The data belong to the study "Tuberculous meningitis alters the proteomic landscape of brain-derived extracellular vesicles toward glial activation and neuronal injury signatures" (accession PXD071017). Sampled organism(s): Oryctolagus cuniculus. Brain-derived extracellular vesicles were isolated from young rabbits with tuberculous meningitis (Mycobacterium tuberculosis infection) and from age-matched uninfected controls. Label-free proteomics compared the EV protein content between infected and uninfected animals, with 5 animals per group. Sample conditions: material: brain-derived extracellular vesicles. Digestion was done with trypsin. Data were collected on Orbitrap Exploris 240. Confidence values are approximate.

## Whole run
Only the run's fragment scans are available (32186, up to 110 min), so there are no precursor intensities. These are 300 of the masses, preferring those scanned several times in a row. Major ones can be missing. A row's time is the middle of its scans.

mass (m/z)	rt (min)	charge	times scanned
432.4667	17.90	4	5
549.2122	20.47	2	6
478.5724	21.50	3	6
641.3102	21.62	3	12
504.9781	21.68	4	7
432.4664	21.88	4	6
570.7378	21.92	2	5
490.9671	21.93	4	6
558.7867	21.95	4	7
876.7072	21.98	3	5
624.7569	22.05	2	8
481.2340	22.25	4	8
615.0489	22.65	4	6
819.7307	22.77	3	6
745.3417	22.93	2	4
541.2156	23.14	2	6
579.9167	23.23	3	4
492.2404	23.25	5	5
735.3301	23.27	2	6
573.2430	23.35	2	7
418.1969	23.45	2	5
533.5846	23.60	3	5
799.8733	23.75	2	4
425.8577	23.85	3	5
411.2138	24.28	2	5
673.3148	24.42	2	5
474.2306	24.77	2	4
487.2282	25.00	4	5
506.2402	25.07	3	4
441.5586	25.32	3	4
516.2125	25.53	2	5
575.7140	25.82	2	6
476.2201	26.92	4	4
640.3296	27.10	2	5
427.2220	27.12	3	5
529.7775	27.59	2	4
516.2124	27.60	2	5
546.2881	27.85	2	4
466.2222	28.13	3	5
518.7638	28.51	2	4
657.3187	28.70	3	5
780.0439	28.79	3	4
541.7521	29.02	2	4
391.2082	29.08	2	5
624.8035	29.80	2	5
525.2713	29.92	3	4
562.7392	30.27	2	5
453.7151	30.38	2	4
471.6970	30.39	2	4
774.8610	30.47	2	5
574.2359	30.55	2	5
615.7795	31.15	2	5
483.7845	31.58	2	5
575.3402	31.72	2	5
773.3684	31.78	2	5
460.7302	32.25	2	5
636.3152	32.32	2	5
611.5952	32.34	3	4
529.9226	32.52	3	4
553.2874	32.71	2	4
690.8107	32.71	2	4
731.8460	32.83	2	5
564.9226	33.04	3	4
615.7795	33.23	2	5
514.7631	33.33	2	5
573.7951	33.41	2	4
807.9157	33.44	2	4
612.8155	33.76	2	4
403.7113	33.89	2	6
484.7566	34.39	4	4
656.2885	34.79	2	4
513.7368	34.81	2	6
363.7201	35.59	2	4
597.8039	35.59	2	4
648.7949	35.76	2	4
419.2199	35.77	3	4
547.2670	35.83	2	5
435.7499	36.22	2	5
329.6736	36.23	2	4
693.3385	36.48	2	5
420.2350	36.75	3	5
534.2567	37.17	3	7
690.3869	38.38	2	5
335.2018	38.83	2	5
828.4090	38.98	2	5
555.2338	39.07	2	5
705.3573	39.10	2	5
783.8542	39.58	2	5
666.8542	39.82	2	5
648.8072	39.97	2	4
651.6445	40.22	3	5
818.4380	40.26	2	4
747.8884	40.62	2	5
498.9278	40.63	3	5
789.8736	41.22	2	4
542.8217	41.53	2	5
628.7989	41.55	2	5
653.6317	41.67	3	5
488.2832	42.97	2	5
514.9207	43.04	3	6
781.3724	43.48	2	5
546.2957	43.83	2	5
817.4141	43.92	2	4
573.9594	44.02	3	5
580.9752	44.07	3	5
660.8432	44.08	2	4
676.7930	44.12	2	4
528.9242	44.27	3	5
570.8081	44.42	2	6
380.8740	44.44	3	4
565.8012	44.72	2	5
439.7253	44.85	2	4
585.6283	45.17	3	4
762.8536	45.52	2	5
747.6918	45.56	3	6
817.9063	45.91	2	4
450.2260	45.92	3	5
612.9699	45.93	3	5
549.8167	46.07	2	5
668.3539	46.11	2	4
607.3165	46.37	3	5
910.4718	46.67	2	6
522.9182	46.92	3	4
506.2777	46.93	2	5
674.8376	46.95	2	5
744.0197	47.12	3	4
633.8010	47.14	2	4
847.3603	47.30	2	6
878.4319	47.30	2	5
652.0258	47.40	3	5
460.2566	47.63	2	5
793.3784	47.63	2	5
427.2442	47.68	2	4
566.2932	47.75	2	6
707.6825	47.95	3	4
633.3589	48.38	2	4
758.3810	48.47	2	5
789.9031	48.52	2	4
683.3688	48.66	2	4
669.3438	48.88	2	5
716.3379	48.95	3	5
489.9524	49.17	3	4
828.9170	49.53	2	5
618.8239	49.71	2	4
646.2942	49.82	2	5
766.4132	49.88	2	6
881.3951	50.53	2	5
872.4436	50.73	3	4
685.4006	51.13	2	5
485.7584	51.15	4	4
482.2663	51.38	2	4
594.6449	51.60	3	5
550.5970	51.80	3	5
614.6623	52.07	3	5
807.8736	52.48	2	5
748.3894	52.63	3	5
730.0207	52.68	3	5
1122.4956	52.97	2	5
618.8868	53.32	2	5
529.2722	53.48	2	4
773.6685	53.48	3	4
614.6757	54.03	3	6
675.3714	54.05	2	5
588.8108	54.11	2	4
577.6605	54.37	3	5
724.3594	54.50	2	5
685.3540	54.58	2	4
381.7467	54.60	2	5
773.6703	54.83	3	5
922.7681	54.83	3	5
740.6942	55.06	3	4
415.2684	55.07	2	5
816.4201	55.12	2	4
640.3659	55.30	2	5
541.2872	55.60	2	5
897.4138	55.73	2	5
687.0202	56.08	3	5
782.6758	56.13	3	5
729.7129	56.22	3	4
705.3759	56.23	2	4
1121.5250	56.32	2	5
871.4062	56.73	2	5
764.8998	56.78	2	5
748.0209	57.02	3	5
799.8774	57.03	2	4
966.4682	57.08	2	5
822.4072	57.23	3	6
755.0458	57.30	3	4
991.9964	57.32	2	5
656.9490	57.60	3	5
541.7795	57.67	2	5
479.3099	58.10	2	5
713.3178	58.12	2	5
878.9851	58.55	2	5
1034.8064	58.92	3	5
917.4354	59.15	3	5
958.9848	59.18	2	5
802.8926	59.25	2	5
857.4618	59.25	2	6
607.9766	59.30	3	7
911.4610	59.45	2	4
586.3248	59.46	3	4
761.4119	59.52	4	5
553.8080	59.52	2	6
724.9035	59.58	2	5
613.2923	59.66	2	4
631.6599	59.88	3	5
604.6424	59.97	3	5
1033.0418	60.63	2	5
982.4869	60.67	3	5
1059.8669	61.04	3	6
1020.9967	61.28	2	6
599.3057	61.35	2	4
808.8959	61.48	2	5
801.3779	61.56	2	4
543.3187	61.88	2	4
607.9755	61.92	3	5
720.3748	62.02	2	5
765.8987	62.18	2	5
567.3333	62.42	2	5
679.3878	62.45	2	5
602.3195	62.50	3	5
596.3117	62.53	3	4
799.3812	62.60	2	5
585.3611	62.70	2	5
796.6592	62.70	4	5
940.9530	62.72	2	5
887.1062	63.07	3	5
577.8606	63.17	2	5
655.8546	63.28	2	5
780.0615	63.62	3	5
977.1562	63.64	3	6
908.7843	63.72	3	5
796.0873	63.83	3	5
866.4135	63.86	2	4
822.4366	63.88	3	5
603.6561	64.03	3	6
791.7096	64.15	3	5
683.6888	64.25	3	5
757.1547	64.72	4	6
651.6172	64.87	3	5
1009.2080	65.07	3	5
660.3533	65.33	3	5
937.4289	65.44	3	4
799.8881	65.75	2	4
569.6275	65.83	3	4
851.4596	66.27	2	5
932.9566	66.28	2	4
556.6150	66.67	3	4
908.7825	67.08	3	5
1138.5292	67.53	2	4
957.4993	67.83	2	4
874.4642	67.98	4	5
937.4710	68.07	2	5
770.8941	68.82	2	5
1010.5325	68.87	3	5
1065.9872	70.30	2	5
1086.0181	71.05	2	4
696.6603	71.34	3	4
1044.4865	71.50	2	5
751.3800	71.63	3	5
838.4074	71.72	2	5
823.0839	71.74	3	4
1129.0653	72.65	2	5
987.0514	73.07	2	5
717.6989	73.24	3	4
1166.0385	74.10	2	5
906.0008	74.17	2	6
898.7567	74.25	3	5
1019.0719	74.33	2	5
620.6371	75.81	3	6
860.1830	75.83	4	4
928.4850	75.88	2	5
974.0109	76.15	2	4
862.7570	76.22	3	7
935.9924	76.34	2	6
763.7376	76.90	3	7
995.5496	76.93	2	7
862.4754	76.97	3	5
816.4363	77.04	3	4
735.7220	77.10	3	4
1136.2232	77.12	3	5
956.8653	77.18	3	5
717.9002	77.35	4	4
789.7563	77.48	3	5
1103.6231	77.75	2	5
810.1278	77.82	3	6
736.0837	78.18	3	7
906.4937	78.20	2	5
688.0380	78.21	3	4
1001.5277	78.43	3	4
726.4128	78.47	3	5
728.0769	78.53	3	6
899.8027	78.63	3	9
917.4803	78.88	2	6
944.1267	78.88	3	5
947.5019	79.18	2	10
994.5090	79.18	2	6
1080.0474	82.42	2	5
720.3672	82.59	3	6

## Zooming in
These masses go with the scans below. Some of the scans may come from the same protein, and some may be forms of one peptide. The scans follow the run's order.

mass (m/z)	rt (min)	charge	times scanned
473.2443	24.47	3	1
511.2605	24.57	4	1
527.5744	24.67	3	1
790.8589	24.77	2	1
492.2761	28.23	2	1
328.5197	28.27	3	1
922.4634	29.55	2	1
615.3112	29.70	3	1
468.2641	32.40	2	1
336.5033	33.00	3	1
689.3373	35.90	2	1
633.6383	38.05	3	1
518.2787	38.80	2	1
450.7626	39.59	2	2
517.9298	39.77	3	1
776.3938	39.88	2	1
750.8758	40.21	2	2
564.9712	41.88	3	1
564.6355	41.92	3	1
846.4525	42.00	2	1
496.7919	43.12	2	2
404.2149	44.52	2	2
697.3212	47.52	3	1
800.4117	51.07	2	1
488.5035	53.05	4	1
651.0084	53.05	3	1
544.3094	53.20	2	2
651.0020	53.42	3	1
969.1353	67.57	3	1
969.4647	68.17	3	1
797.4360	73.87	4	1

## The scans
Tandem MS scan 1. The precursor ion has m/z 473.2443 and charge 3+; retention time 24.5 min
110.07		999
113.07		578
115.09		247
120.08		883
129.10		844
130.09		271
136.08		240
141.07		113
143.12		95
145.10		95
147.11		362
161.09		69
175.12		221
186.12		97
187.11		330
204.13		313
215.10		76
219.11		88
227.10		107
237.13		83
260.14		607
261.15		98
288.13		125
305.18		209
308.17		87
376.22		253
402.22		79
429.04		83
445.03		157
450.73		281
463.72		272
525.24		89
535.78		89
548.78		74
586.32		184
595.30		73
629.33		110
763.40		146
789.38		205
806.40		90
Assignment: unidentified

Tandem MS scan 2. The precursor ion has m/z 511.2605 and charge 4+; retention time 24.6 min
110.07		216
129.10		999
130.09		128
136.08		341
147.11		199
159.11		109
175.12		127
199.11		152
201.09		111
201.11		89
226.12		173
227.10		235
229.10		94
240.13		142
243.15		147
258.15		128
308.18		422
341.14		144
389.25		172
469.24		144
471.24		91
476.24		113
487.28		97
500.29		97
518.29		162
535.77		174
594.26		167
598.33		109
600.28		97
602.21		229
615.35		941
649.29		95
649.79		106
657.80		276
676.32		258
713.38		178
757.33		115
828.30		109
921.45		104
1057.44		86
Assignment: KETKPEPMEEDLPENKK - confident
Source protein: Stress-induced-phosphoprotein 1 (STIP1, A0A5F9C7Q4)
Explained peaks:
* 129.10 = y(1)-H2O
* 130.09 = y(1)-NH3
* 147.11 = y(1)
* 199.11 = int PE-CO
* 201.11 = int PM-CO
* 227.10 = int PE
* 229.10 = int PM
* 240.13 = b(2)-H2O
* 243.15 = int NK
* 258.15 = b(2)
* 308.18 = y(5)++
* 341.14 = int PEN
* 389.25 = y(3)
* 469.24 = int PENK
* 471.24 = b(8)++
* 487.28 = b(4)
* 500.29 = y(4)-H2O
* 518.29 = y(4)
* 535.77 = b(9)++
* 598.33 = y(5)-NH3
* 600.28 = b(10)++
* 602.21 = int PMEED
* 615.35 = y(5)
* 649.29 = b(11)-NH3++
* 657.80 = b(11)++
* 713.38 = b(6)
Apparently also in the isolation window: AQHEQYVAEAEEK (3+, m/z 511.24): y(4) 476.24, b(5) 594.26, y(6) 676.32, b(6) 757.33

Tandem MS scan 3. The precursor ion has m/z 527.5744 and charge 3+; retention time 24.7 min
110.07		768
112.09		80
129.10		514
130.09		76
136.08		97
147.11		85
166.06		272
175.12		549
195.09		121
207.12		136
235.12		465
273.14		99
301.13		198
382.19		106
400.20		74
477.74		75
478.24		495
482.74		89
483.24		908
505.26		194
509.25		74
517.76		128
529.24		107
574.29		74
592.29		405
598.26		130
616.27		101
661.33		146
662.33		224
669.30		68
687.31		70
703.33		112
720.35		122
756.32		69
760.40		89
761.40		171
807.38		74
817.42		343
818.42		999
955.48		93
Assignment: HYVESASSQSGC[+57.0215]LR - confident
Source protein: N-terminal EF-hand calcium-binding protein 1 (NECAB1, G1SF40)
Explained peaks:
* 110.07 = immonium H
* 112.09 = immonium R-NH3
* 136.08 = immonium Y
* 175.12 = y(1)
* 273.14 = a(2)
* 301.13 = b(2)
* 382.19 = b(3)-H2O
* 400.20 = b(3)
* 505.26 = y(4)
* 529.24 = b(4)
* 592.29 = y(5)
* 598.26 = b(5)-H2O
* 616.27 = b(5)
* 669.30 = b(6)-H2O
* 687.31 = b(6)
* 703.33 = y(6)-NH3
* 720.35 = y(6)
* 807.38 = y(7)

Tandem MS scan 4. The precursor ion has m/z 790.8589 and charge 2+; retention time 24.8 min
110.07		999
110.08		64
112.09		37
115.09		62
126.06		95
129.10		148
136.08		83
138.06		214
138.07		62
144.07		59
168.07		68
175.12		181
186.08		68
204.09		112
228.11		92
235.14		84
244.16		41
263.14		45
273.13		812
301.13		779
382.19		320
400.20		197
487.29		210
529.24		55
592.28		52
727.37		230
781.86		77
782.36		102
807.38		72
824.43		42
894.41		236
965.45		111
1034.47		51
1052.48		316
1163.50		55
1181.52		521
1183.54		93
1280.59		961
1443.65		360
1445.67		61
The same neutral mass as scan 3, in a different charge state and at about the same time. Shared peaks include scan 3's b(2), b(3), b(4), y(1), y(5) and y(7).
Assignment: HYVESASSQSGC[+57.0215]LR - confident
Source protein: N-terminal EF-hand calcium-binding protein 1 (NECAB1, G1SF40)
Explained peaks:
* 110.07 = immonium H
* 112.09 = immonium R-NH3
* 136.08 = immonium Y
* 175.12 = y(1)
* 235.14 = int YV-CO
* 263.14 = int YV
* 273.13 = a(2)
* 301.13 = b(2)
* 382.19 = b(3)-H2O
* 400.20 = b(3)
* 529.24 = b(4)
* 592.28 = y(5)
* 781.86 = precursor-H2O++
* 782.36 = precursor-NH3++
* 807.38 = y(7)
* 894.41 = y(8)
* 965.45 = y(9)
* 1034.47 = y(10)-H2O
* 1052.48 = y(10)
* 1163.50 = y(11)-H2O
* 1181.52 = y(11)
* 1280.59 = y(12)
* 1443.65 = y(13)

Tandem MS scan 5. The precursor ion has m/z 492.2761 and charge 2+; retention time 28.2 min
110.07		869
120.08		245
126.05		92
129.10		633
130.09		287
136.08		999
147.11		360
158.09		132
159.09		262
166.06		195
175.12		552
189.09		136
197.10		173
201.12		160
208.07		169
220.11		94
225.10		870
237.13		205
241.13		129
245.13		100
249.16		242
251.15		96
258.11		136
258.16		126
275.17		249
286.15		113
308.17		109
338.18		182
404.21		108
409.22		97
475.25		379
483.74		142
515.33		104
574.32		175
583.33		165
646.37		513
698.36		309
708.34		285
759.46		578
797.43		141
Assignment: SHIMLVQR - confident
Source protein: N-terminal EF-hand calcium-binding protein 1 (NECAB1, G1SF40)
Explained peaks:
* 110.07 = immonium H
* 158.09 = y(1)-NH3
* 175.12 = y(1)
* 197.10 = a(2)
* 225.10 = b(2)
* 286.15 = y(2)-NH3
* 338.18 = b(3)
* 515.33 = y(4)
* 646.37 = y(5)
* 759.46 = y(6)

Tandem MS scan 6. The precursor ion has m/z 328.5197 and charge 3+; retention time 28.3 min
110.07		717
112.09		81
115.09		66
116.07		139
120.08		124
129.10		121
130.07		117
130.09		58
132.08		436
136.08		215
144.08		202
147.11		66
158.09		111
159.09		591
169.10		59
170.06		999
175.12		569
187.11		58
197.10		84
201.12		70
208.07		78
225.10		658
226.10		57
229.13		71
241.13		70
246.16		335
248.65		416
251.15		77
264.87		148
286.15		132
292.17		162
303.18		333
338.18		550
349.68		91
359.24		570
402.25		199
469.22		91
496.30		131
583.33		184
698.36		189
The same neutral mass as scan 5, at another charge and at about the same time. The peaks in common include that scan's b(2), b(3) and y(1).
Assignment: SHIMLVQR - confident
Source protein: N-terminal EF-hand calcium-binding protein 1 (NECAB1, G1SF40)
Explained peaks:
* 110.07 = immonium H
* 112.09 = immonium R-NH3
* 158.09 = y(1)-NH3
* 175.12 = y(1)
* 197.10 = a(2)
* 225.10 = b(2)
* 286.15 = y(2)-NH3
* 303.18 = y(2)
* 338.18 = b(3)
* 402.25 = y(3)
* 469.22 = b(4)

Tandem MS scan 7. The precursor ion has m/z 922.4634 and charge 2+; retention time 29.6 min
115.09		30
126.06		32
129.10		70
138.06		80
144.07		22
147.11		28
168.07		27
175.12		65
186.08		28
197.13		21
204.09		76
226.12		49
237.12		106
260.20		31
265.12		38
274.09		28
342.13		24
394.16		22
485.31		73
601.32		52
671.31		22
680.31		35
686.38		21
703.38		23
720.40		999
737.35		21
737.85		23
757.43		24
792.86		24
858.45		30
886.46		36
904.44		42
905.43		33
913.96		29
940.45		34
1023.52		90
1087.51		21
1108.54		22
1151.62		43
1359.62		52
Assignment: TYEEGLKHEASNPQLK - confident
Source protein: Stress-induced-phosphoprotein 1 (STIP1, A0A5F9C7Q4)
Explained peaks:
* 129.10 = y(1)-H2O
* 147.11 = y(1)
* 237.12 = a(2)
* 260.20 = y(2)
* 265.12 = b(2)
* 394.16 = b(3)
* 485.31 = y(4)
* 671.31 = b(12)-H2O++
* 680.31 = b(12)++
* 686.38 = y(6)
* 757.43 = y(7)
* 792.86 = b(14)++
* 886.46 = y(8)
* 913.96 = precursor-NH3++
* 940.45 = b(8)-H2O
* 1023.52 = y(9)
* 1087.51 = b(9)
* 1151.62 = y(10)
* 1359.62 = b(12)

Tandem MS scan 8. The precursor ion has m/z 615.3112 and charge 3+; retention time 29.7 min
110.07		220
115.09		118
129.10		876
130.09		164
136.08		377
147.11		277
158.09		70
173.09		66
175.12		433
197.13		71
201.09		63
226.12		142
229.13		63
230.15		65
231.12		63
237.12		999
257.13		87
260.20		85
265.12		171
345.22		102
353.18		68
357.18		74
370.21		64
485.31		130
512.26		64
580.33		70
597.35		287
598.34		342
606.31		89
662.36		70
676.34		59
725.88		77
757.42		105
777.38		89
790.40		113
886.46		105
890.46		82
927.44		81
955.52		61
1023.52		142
Same neutral mass as scan 7, in a different charge state and at about the same time. Shared peaks include scan 7's b(2), y(1), y(2), y(4), y(7), y(8) and y(9).
Assignment: TYEEGLKHEASNPQLK - confident
Source protein: Stress-induced-phosphoprotein 1 (STIP1, A0A5F9C7Q4)
Explained peaks:
* 110.07 = immonium H
* 129.10 = y(1)-H2O
* 130.09 = y(1)-NH3
* 136.08 = immonium Y
* 147.11 = y(1)
* 173.09 = int EA-CO
* 201.09 = int EA
* 226.12 = int PQ
* 237.12 = a(2)
* 260.20 = y(2)
* 265.12 = b(2)
* 370.21 = y(7)-H2O++
* 485.31 = y(4)
* 512.26 = y(9)++
* 725.88 = y(13)++
* 757.42 = y(7)
* 790.40 = y(14)++
* 886.46 = y(8)
* 1023.52 = y(9)

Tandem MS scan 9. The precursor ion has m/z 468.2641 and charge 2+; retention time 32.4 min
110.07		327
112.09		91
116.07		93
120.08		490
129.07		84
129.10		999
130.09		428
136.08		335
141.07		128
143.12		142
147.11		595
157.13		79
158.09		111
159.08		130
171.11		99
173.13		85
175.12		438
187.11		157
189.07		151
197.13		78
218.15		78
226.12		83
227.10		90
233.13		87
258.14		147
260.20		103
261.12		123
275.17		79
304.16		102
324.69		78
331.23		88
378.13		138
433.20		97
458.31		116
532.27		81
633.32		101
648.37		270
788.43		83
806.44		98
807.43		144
Assignment: KDFDVALK - confident
Source protein: Stress-induced-phosphoprotein 1 (STIP1, A0A5F9C7Q4)
Explained peaks:
* 120.08 = immonium F
* 129.10 = y(1)-H2O
* 130.09 = y(1)-NH3
* 147.11 = y(1)
* 226.12 = b(2)-H2O
* 227.10 = b(2)-NH3
* 260.20 = y(2)
* 331.23 = y(3)
* 378.13 = int DFD
* 807.43 = y(7)

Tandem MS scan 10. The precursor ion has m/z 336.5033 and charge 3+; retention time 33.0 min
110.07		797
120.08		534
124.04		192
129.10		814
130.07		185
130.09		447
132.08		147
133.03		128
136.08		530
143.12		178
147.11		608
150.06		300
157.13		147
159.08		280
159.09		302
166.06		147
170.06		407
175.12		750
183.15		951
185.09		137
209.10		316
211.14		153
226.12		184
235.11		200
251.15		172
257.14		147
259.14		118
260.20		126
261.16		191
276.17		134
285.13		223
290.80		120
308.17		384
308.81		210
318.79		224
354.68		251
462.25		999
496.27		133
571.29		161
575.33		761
Assignment: DAIHFYNK - confident
Source protein: Stress-induced-phosphoprotein 1 (STIP1, A0A5F9C7Q4)
Explained peaks:
* 110.07 = immonium H
* 120.08 = immonium F
* 129.10 = y(1)-H2O
* 130.09 = y(1)-NH3
* 136.08 = immonium Y
* 147.11 = y(1)
* 159.08 = a(2)
* 261.16 = y(2)
* 354.68 = y(5)++
* 571.29 = y(4)

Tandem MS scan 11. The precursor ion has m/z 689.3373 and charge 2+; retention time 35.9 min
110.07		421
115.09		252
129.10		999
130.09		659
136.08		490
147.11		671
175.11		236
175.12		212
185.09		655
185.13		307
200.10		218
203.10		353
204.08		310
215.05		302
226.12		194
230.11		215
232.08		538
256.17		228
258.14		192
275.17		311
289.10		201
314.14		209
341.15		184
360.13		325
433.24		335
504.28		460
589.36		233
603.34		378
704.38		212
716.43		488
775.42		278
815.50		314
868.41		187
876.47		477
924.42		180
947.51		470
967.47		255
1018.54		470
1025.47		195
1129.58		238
Assignment: AC[+57.0215]QAATADSELLK - confident
Source protein: Talin 2 (TLN2, G1T4P7)
Explained peaks:
* 129.10 = y(1)-H2O
* 130.09 = y(1)-NH3
* 147.11 = y(1)
* 204.08 = a(2)
* 232.08 = b(2)
* 360.13 = b(3)
* 704.38 = y(6)
* 775.42 = y(7)
* 876.47 = y(8)
* 947.51 = y(9)
* 1018.54 = y(10)
* 1129.58 = y(11)-NH3

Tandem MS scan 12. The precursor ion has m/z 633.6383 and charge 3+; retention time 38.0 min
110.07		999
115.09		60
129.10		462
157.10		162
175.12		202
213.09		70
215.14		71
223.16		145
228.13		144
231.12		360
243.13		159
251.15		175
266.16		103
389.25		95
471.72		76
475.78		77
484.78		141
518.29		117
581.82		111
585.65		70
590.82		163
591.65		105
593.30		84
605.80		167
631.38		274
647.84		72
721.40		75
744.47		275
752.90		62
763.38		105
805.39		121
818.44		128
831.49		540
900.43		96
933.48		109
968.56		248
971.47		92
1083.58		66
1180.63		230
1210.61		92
Assignment: GVAASTSDPAAAHAMLDSAR - fairly confident
Source protein: Talin 2 (TLN2, G1T4P7)
Explained peaks:
* 110.07 = immonium H
* 129.10 = a(2)
* 157.10 = b(2)
* 175.12 = y(1)
* 228.13 = b(3)
* 605.80 = y(12)++
* 763.38 = y(7)
* 900.43 = y(8)
* 971.47 = y(9)
* 1210.61 = y(12)
Apparently also in the isolation window: KHLEVNPDHSIIETLR (3+, m/z 634.34): b(2) 266.16, y(3) 389.25, y(4) 518.29, y(5) 631.38, b(6) 721.40, y(6) 744.47, y(7) 831.49, b(8) 933.48, y(8) 968.56, y(9) 1083.58, y(10) 1180.63

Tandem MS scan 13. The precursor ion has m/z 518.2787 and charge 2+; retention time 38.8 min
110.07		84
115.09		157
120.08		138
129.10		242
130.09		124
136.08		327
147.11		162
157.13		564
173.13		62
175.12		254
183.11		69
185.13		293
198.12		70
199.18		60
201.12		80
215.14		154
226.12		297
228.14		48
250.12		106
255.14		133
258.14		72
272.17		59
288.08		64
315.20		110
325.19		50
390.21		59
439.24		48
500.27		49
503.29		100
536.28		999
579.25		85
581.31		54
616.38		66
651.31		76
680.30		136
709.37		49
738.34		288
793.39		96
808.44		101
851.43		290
Assignment: ALLSDPTYR - confident
Source protein: Stress-induced-phosphoprotein 1 (STIP1, A0A5F9C7Q4)
Explained peaks:
* 136.08 = immonium Y
* 157.13 = a(2)
* 173.13 = int LS-CO
* 175.12 = y(1)
* 183.11 = int LS-H2O
* 185.13 = b(2)
* 201.12 = int LS
* 500.27 = b(5)
* 536.28 = y(4)
* 651.31 = y(5)
* 738.34 = y(6)
* 851.43 = y(7)

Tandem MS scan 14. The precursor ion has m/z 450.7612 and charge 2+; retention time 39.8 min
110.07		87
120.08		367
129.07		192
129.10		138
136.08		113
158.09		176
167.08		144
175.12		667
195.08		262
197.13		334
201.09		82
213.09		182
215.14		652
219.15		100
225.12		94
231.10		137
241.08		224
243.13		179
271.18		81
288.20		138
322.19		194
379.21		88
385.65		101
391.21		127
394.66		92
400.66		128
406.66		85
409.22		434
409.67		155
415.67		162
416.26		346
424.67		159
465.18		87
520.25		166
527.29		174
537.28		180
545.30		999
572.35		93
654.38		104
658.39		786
Assignment: ELIEQLR - fairly confident / EILEQLR - doubtful
Source protein: Stress-induced-phosphoprotein 1 (STIP1, A0A5F9C7Q4)
Explained peaks, taking the likeliest candidate:
* 158.09 = y(1)-NH3
* 175.12 = y(1)
* 215.14 = a(2)
* 225.12 = b(2)-H2O
* 243.13 = b(2)
* 271.18 = y(2)-NH3
* 288.20 = y(2)
* 416.26 = y(3)
* 527.29 = y(4)-H2O
* 545.30 = y(4)
* 658.39 = y(5)

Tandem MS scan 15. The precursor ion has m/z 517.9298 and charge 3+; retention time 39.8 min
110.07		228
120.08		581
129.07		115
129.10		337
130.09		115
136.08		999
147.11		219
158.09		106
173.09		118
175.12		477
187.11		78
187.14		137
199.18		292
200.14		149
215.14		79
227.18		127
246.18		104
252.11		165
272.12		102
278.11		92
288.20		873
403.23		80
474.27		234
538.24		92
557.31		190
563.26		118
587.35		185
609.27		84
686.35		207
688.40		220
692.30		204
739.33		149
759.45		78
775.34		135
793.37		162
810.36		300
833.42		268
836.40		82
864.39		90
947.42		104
Assignment: QRDYETATLADIR - confident
Source protein: Actinin alpha 4 (ACTN4, G1TUC8)
Explained peaks:
* 136.08 = immonium Y
* 158.09 = y(1)-NH3
* 173.09 = int TA
* 175.12 = y(1)
* 187.14 = int TL-CO
* 215.14 = int TL
* 288.20 = y(2)
* 403.23 = y(3)
* 474.27 = y(4)
* 563.26 = b(4)
* 587.35 = y(5)
* 688.40 = y(6)
* 692.30 = b(5)
* 775.34 = b(6)-H2O
* 836.40 = a(7)
* 864.39 = b(7)
* 947.42 = b(8)-H2O

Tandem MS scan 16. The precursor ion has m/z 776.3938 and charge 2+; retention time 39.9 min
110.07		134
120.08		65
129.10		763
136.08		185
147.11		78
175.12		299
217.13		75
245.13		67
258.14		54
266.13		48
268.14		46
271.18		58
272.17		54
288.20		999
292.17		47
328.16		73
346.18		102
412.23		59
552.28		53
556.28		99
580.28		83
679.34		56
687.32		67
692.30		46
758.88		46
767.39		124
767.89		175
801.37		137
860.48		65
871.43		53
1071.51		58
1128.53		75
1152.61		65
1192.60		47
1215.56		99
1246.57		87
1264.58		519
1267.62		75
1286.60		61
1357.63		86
The same neutral mass as scan 15, at another charge and at about the same time. The peaks in common include that scan's b(5), y(1) and y(2).
Assignment: QRDYETATLADIR - fairly confident
Source protein: Actinin alpha 4 (ACTN4, G1TUC8)
Explained peaks:
* 136.08 = immonium Y
* 175.12 = y(1)
* 268.14 = b(2)-NH3
* 271.18 = y(2)-NH3
* 288.20 = y(2)
* 692.30 = b(5)
* 767.39 = precursor-H2O++
* 860.48 = y(8)
* 1246.57 = b(11)-H2O
* 1264.58 = b(11)
* 1267.62 = y(11)

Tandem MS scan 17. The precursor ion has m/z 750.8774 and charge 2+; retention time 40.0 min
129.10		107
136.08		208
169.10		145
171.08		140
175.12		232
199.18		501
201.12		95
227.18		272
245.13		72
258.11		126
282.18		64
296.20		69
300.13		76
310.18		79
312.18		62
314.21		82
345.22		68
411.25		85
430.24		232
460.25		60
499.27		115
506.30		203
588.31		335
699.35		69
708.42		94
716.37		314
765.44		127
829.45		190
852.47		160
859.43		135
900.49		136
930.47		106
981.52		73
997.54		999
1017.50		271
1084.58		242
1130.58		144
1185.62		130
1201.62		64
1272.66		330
Assignment: GNQALSAGNIDDAVR - confident
Source protein: Stress-induced-phosphoprotein 1 (STIP1, A0A5F9C7Q4)
Explained peaks:
* 175.12 = y(1)
* 300.13 = b(3)
* 345.22 = y(3)
* 460.25 = y(4)
* 699.35 = b(8)
* 859.43 = y(8)
* 930.47 = y(9)
* 1017.50 = y(10)
* 1130.58 = y(11)
* 1201.62 = y(12)
Apparently also in the isolation window: LLSTSPALQGTPASR (2+, m/z 749.92): b(2) 227.18, b(3) 314.21, y(4) 430.24, y(6) 588.31, y(7) 716.37, y(8) 829.45, y(9) 900.49, y(10) 997.54, y(11) 1084.58, y(12) 1185.62, y(13) 1272.66

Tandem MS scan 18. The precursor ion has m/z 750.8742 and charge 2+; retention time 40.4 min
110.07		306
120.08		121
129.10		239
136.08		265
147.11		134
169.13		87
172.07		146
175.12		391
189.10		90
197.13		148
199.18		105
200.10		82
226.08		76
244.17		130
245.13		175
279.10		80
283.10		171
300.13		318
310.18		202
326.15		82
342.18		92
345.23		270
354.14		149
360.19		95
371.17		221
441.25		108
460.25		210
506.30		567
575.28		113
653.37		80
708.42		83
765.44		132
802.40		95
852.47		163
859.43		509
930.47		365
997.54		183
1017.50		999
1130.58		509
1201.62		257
Same precursor as scan 17 and at about the same time. Shared peaks include that scan's y(1), y(3), y(4), y(8), y(9), y(10), y(11) and y(12).
Assignment: GNQALSAGNIDDAVR - confident
Source protein: Stress-induced-phosphoprotein 1 (STIP1, A0A5F9C7Q4)
Explained peaks:
* 172.07 = b(2)
* 175.12 = y(1)
* 200.10 = int QA
* 283.10 = b(3)-NH3
* 300.13 = b(3)
* 345.23 = y(3)
* 354.14 = b(4)-NH3
* 371.17 = b(4)
* 460.25 = y(4)
* 575.28 = y(5)
* 802.40 = y(7)
* 859.43 = y(8)
* 930.47 = y(9)
* 1017.50 = y(10)
* 1130.58 = y(11)
* 1201.62 = y(12)

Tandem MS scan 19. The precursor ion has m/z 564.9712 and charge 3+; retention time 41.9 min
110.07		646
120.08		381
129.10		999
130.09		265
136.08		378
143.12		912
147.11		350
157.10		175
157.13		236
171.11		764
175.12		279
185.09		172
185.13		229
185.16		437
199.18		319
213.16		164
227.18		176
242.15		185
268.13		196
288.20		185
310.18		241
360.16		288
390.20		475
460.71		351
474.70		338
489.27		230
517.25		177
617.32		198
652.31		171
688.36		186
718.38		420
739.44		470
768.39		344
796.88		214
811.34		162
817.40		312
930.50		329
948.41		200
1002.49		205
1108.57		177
Assignment: VLAGDKNYITAEELR at M+1 - fairly confident
Source protein: Actinin alpha 4 (ACTN4, G1TUC8)
Explained peaks:
* 136.08 = immonium Y
* 175.12 = y(1)
* 185.16 = a(2)
* 213.16 = b(2)
* 288.20 = y(2)
* 617.32 = y(5)
* 718.38 = y(6)
* 1108.57 = y(9)

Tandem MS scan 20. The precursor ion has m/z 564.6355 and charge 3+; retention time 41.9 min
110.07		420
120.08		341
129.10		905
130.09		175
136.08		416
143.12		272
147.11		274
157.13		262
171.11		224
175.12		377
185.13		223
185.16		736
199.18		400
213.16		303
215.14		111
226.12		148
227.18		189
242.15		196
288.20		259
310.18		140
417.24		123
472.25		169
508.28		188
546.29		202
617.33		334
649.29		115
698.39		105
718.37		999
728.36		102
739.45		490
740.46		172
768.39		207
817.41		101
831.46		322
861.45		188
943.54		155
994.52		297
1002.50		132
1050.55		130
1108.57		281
Assignment: VLAGDKNYITAEELR - confident
Source protein: Actinin alpha 4 (ACTN4, G1TUC8)
Explained peaks:
* 136.08 = immonium Y
* 157.13 = int LA-CO
* 175.12 = y(1)
* 185.13 = int LA
* 185.16 = a(2)
* 213.16 = b(2)
* 215.14 = int IT
* 242.15 = int LAG
* 288.20 = y(2)
* 417.24 = y(3)
* 546.29 = y(4)
* 617.33 = y(5)
* 698.39 = b(7)
* 718.37 = y(6)
* 831.46 = y(7)
* 861.45 = b(8)
* 994.52 = y(8)
* 1108.57 = y(9)

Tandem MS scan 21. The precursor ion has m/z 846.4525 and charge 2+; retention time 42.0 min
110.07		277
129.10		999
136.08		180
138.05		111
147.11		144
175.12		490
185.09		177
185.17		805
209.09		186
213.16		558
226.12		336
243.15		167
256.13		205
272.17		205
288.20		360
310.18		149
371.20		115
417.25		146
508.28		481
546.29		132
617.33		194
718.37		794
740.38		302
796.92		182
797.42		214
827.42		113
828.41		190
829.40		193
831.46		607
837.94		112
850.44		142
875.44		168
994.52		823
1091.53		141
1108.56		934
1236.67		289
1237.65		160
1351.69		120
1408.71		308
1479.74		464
Same neutral mass as scan 20, in a different charge state and at about the same time. The peaks in common include that scan's y(2), y(3), y(4), y(5), y(6), y(7), y(8) and y(9).
Assignment: VLAGDKNYITAEELR - confident
Source protein: Actinin alpha 4 (ACTN4, G1TUC8)
Explained peaks:
* 136.08 = immonium Y
* 175.12 = y(1)
* 185.17 = a(2)
* 213.16 = b(2)
* 243.15 = int KN
* 288.20 = y(2)
* 417.25 = y(3)
* 546.29 = y(4)
* 617.33 = y(5)
* 718.37 = y(6)
* 740.38 = y(13)++
* 796.92 = y(14)++
* 797.42 = y(14)++ iso1
* 831.46 = y(7)
* 837.94 = precursor-NH3++
* 994.52 = y(8)
* 1091.53 = y(9)-NH3
* 1108.56 = y(9)
* 1236.67 = y(10)
* 1351.69 = y(11)
* 1408.71 = y(12)
* 1479.74 = y(13)

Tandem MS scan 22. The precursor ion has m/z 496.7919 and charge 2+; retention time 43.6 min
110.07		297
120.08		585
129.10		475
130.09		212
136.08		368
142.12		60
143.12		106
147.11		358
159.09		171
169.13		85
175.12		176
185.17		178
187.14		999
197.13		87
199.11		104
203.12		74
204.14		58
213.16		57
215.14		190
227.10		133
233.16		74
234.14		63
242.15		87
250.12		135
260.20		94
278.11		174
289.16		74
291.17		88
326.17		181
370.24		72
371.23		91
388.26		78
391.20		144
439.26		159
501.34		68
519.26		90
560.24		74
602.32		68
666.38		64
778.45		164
Assignment: TINYIQLK - confident
Source protein: Twinfilin actin binding protein 2 (TWF2, G1TX74)
Explained peaks:
* 129.10 = y(1)-H2O
* 130.09 = y(1)-NH3
* 136.08 = immonium Y
* 147.11 = y(1)
* 187.14 = a(2)
* 197.13 = b(2)-H2O
* 215.14 = b(2)
* 260.20 = y(2)
* 370.24 = y(3)-H2O
* 371.23 = y(3)-NH3
* 388.26 = y(3)
* 391.20 = int INY
* 501.34 = y(4)
* 519.26 = int NYIQ
* 778.45 = y(6)

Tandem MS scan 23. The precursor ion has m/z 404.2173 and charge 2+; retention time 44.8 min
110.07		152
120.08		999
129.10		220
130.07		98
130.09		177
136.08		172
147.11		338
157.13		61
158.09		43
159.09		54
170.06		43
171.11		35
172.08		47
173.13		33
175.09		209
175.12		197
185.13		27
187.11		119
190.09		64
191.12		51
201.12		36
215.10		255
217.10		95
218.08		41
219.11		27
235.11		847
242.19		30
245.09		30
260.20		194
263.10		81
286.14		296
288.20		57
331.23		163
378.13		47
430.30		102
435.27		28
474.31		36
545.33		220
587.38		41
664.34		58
Against scan 9, the neutral mass is about 128.09 Da lighter. Recurring here: scan 9's y(1), y(2) and y(3).
Assignment: DFDVALK - confident
Source protein: Stress-induced-phosphoprotein 1 (STIP1, A0A5F9C7Q4)
Explained peaks:
* 120.08 = immonium F
* 129.10 = y(1)-H2O
* 130.09 = y(1)-NH3
* 147.11 = y(1)
* 157.13 = int AL-CO
* 171.11 = int VA
* 185.13 = int AL
* 187.11 = int DV-CO
* 215.10 = int DV
* 235.11 = a(2)
* 242.19 = y(2)-H2O
* 245.09 = b(2)-H2O
* 260.20 = y(2)
* 263.10 = b(2)
* 286.14 = int DVA
* 331.23 = y(3)
* 378.13 = b(3)
* 430.30 = y(4)
* 545.33 = y(5)

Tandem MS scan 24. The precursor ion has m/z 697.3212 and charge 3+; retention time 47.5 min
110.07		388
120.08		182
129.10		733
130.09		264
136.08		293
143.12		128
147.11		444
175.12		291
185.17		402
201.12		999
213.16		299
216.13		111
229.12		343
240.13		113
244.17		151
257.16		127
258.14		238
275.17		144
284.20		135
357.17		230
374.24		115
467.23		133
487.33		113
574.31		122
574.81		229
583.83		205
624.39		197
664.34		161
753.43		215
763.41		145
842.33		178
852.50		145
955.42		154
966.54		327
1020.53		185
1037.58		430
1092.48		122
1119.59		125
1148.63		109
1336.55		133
Assignment: VLAVNQEN[+0.9840]EHLMEDYER - fairly confident / VLAVN[+0.9840]QENEHLMEDYER - doubtful
Source protein: Actinin alpha 4 (ACTN4, G1TUC8)
Explained peaks, taking the likeliest candidate:
* 110.07 = immonium H
* 136.08 = immonium Y
* 175.12 = y(1)
* 185.17 = a(2)
* 213.16 = b(2)
* 284.20 = b(3)
* 467.23 = y(3)
* 842.33 = y(6)
* 955.42 = y(7)
* 1092.48 = y(8)
* 1336.55 = y(10)

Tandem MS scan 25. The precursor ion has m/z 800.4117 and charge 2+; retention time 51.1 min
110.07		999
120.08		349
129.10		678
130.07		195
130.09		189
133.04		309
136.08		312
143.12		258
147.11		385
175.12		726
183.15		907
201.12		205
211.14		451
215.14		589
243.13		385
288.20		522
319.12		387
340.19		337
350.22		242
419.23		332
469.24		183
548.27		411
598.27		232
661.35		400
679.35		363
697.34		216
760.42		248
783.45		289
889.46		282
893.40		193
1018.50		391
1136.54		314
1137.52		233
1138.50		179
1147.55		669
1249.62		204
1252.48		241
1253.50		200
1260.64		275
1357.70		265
Assignment: LEPLEEEVIEGNTK - confident
Source protein: N-terminal EF-hand calcium-binding protein 1 (NECAB1, G1SF40)
Explained peaks:
* 129.10 = y(1)-H2O
* 130.09 = y(1)-NH3
* 147.11 = y(1)
* 215.14 = a(2)
* 243.13 = b(2)
* 340.19 = b(3)
* 419.23 = y(4)
* 548.27 = y(5)
* 598.27 = int PLEEE
* 661.35 = y(6)
* 679.35 = y(12)++
* 697.34 = int PLEEEV
* 760.42 = y(7)
* 889.46 = y(8)
* 1018.50 = y(9)
* 1147.55 = y(10)
* 1260.64 = y(11)
* 1357.70 = y(12)

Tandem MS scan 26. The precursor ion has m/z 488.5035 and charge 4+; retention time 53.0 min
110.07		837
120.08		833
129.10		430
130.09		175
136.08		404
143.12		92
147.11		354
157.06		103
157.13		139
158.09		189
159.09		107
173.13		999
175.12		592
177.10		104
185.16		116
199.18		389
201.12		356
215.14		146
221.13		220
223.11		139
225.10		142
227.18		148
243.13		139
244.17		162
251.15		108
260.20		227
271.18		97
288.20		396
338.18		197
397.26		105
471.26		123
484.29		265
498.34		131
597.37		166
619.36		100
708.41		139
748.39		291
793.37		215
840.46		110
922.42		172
Assignment: ISIEMHGTLEDQLSHLK - fairly confident
Source protein: Actinin alpha 4 (ACTN4, G1TUC8)
Explained peaks:
* 110.07 = immonium H
* 129.10 = y(1)-H2O
* 130.09 = y(1)-NH3
* 147.11 = y(1)
* 173.13 = a(2)
* 201.12 = b(2)
* 260.20 = y(2)
* 338.18 = int LSH
* 397.26 = y(3)
* 484.29 = y(4)
* 597.37 = y(5)
* 708.41 = y(6)-NH3
* 840.46 = y(7)

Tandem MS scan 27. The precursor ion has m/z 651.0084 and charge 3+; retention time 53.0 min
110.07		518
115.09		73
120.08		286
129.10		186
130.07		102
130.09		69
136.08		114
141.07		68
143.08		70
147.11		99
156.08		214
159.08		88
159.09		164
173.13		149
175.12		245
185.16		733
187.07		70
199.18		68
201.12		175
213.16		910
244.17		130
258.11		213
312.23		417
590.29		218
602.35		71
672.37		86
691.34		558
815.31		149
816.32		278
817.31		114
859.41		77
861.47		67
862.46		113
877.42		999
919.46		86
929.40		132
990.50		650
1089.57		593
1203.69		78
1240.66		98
Assignment: ISIEMHGTLEDQLSHLK - fairly confident
Source protein: Actinin alpha 4 (ACTN4, G1TUC8)
Explained peaks:
* 110.07 = immonium H
* 129.10 = y(1)-H2O
* 130.09 = y(1)-NH3
* 147.11 = y(1)
* 173.13 = a(2)
* 201.12 = b(2)
* 919.46 = y(16)++
* 1240.66 = y(11)

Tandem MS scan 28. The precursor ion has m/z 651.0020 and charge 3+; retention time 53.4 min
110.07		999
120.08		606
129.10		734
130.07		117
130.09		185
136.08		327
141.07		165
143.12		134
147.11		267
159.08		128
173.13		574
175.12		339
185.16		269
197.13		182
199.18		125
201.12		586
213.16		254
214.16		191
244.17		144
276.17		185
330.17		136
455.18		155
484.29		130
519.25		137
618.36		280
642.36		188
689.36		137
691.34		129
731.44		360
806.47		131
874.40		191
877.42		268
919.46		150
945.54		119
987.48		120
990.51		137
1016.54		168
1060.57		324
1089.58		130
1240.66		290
The same neutral mass as scan 26, at another charge and at about the same time. Shared peaks include scan 26's b(2), y(1) and y(4).
Assignment: ISIEMHGTLEDQLSHLK - fairly confident
Source protein: Actinin alpha 4 (ACTN4, G1TUC8)
Explained peaks:
* 110.07 = immonium H
* 129.10 = y(1)-H2O
* 130.09 = y(1)-NH3
* 147.11 = y(1)
* 173.13 = a(2)
* 201.12 = b(2)
* 330.17 = int SIE
* 484.29 = y(4)
* 689.36 = y(12)++
* 919.46 = y(16)++
* 1240.66 = y(11)

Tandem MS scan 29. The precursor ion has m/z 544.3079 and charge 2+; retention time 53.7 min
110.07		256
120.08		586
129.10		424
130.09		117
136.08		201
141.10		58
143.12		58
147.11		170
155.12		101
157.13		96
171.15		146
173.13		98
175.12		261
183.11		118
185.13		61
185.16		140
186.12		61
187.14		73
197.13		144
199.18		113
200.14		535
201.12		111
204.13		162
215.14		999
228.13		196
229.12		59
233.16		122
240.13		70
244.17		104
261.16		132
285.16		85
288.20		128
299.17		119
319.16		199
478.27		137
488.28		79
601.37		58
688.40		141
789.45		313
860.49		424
Assignment: NLATSLAELR - confident
Source protein: Talin 2 (TLN2, G1T4P7)
Explained peaks:
* 175.12 = y(1)
* 200.14 = a(2)
* 228.13 = b(2)
* 288.20 = y(2)
* 299.17 = b(3)
* 488.28 = y(4)
* 601.37 = y(5)
* 688.40 = y(6)
* 789.45 = y(7)
* 860.49 = y(8)

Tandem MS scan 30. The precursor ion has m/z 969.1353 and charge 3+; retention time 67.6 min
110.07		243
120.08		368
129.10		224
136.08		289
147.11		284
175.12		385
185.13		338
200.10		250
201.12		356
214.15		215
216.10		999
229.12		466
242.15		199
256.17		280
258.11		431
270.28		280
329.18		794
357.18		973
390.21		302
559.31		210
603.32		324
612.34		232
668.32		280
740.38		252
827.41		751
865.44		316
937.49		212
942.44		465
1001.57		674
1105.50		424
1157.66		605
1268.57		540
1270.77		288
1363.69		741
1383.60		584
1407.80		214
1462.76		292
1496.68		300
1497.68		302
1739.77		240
Assignment: VEQIAAIAQELNELDYYDSHNVNTR - confident
Source protein: Actinin alpha 4 (ACTN4, G1TUC8)
Explained peaks:
* 110.07 = immonium H
* 136.08 = immonium Y
* 175.12 = y(1)
* 185.13 = int IA
* 200.10 = int AQ
* 201.12 = a(2)
* 214.15 = int QI-CO
* 216.10 = int NT
* 229.12 = b(2)
* 242.15 = int QI
* 256.17 = int IAA
* 258.11 = int EQ
* 329.18 = a(3)
* 357.18 = b(3)
* 390.21 = y(3)
* 603.32 = y(5)
* 612.34 = b(6)
* 740.38 = y(6)
* 827.41 = y(7)
* 942.44 = y(8)
* 1105.50 = y(9)
* 1268.57 = y(10)
* 1383.60 = y(11)
* 1496.68 = y(12)
* 1497.68 = y(12) iso1
* 1739.77 = y(14)

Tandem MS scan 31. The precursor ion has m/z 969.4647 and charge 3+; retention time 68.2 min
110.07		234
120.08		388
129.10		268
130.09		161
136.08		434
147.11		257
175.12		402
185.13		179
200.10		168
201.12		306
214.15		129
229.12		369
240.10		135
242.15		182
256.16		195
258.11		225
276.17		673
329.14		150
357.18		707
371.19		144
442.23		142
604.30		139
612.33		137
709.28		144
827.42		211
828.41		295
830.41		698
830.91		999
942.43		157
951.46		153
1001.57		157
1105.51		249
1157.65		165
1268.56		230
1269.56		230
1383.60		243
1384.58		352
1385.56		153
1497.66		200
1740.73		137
Relative to scan 30, the neutral mass is about 0.99 Da heavier. Shared peaks include scan 30's b(2), b(3), b(6) and y(1). Moved by the same mass: that scan's y(5) to 604.30, y(7) to 828.41, y(10) to 1269.56, y(11) to 1384.58, y(12) to 1497.66.
Assignment: VEQIAAIAQELNELDYYDSHNVN[+0.9840]TR - leaning / VEQIAAIAQELNELDYYDSHN[+0.9840]VNTR - doubtful
Source protein: Actinin alpha 4 (ACTN4, G1TUC8)
Explained peaks, taking the likeliest candidate:
* 110.07 = immonium H
* 136.08 = immonium Y
* 175.12 = y(1)
* 185.13 = int IA
* 200.10 = int AQ
* 201.12 = a(2)
* 214.15 = int QI-CO
* 229.12 = b(2)
* 242.15 = int QI
* 256.16 = int IAA
* 276.17 = y(2)
* 329.14 = int AQE
* 357.18 = b(3)
* 371.19 = y(6)++
* 442.23 = int EQIA
* 604.30 = y(5)
* 612.33 = b(6)
* 828.41 = y(7)
* 1269.56 = y(10)
* 1384.58 = y(11)
* 1497.66 = y(12)
* 1740.73 = y(14)

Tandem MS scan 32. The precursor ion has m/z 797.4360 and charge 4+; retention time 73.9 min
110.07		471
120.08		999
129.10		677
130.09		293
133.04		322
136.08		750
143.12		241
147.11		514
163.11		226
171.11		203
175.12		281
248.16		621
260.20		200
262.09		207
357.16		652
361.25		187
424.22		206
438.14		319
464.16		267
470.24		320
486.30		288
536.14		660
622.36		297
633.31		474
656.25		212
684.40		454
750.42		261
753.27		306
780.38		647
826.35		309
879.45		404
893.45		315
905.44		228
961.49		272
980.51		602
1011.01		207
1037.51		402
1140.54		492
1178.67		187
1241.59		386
Assignment: HGTEC[+57.0215]ALGYLDLLEHVLVILQKPTPELK - fairly confident
Source protein: Talin 2 (TLN2, G1T4P7)
Explained peaks:
* 110.07 = immonium H
* 129.10 = y(1)-H2O
* 130.09 = y(1)-NH3
* 133.04 = immonium C(cam)
* 136.08 = immonium Y
* 147.11 = y(1)
* 260.20 = y(2)
* 486.30 = y(4)
* 656.25 = b(6)
* 684.40 = y(6)
* 826.35 = b(8)
* 961.49 = b(17)++
* 1011.01 = b(18)++
Apparently also in the isolation window: C[+57.0215]PVLYFLSGLTC[+57.0215]TEQNFITK (3+, m/z 797.73): y(2) 248.16, b(3) 357.16, y(3) 361.25, b(4) 470.24, y(5) 622.36, b(5) 633.31, b(6) 780.38, y(8) 980.51, y(9) 1140.54, y(10) 1241.59

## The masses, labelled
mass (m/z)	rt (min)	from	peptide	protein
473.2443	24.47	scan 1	no label	-
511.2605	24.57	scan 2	KETKPEPMEEDLPENKK	STIP1
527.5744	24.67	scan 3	HYVESASSQSGC[+57.0215]LR	NECAB1
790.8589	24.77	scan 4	HYVESASSQSGC[+57.0215]LR	NECAB1
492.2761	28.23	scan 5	SHIMLVQR	NECAB1
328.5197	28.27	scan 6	SHIMLVQR	NECAB1
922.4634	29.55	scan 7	TYEEGLKHEASNPQLK	STIP1
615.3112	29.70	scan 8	TYEEGLKHEASNPQLK	STIP1
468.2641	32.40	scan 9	KDFDVALK	STIP1
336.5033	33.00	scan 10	DAIHFYNK	STIP1
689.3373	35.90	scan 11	AC[+57.0215]QAATADSELLK	TLN2
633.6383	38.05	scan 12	GVAASTSDPAAAHAMLDSAR	TLN2
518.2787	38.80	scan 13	ALLSDPTYR	STIP1
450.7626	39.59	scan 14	ELIEQLR	STIP1
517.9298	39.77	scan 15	QRDYETATLADIR	ACTN4
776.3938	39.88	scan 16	QRDYETATLADIR	ACTN4
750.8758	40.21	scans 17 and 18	GNQALSAGNIDDAVR	STIP1
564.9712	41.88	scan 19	VLAGDKNYITAEELR at M+1	ACTN4
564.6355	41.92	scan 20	VLAGDKNYITAEELR	ACTN4
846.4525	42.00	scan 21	VLAGDKNYITAEELR	ACTN4
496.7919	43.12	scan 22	TINYIQLK	TWF2
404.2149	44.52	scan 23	DFDVALK	STIP1
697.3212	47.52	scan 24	VLAVNQEN[+0.9840]EHLMEDYER (site uncertain)	ACTN4
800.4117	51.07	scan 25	LEPLEEEVIEGNTK	NECAB1
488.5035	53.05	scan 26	ISIEMHGTLEDQLSHLK	ACTN4
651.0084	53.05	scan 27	ISIEMHGTLEDQLSHLK	ACTN4
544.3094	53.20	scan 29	NLATSLAELR	TLN2
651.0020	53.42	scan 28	ISIEMHGTLEDQLSHLK	ACTN4
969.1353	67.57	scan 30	VEQIAAIAQELNELDYYDSHNVNTR	ACTN4
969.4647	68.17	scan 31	VEQIAAIAQELNELDYYDSHNVN[+0.9840]TR (site uncertain)	ACTN4
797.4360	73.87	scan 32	HGTEC[+57.0215]ALGYLDLLEHVLVILQKPTPELK	TLN2

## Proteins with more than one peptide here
- Scans 2, 7, 8, 9, 10, 13, 14, 17, 18 and 23: 8 peptides of Stress-induced-phosphoprotein 1 (STIP1, A0A5F9C7Q4). These scans cover residues 57-71, 140-155, 191-206, 253-269, 285-292 and 364-371 of its 589 residues.
- Scans 3, 4, 5, 6 and 25: 3 peptides of N-terminal EF-hand calcium-binding protein 1 (NECAB1, G1SF40). These scans cover residues 235-256 and 274-287 of its 352 residues.
- Scans 11, 12, 29 and 32: 4 peptides of Talin 2 (TLN2, G1T4P7). These scans cover residues 756-768, 1028-1037, 1139-1158 and 2234-2261 of its 2536 residues.
- Scans 15, 16, 19, 20, 21, 24, 26, 27, 28, 30 and 31: 5 peptides of Actinin alpha 4 (ACTN4, G1TUC8). These scans cover residues 53-69, 207-219, 239-263, 444-460 and 613-627 of its 653 residues.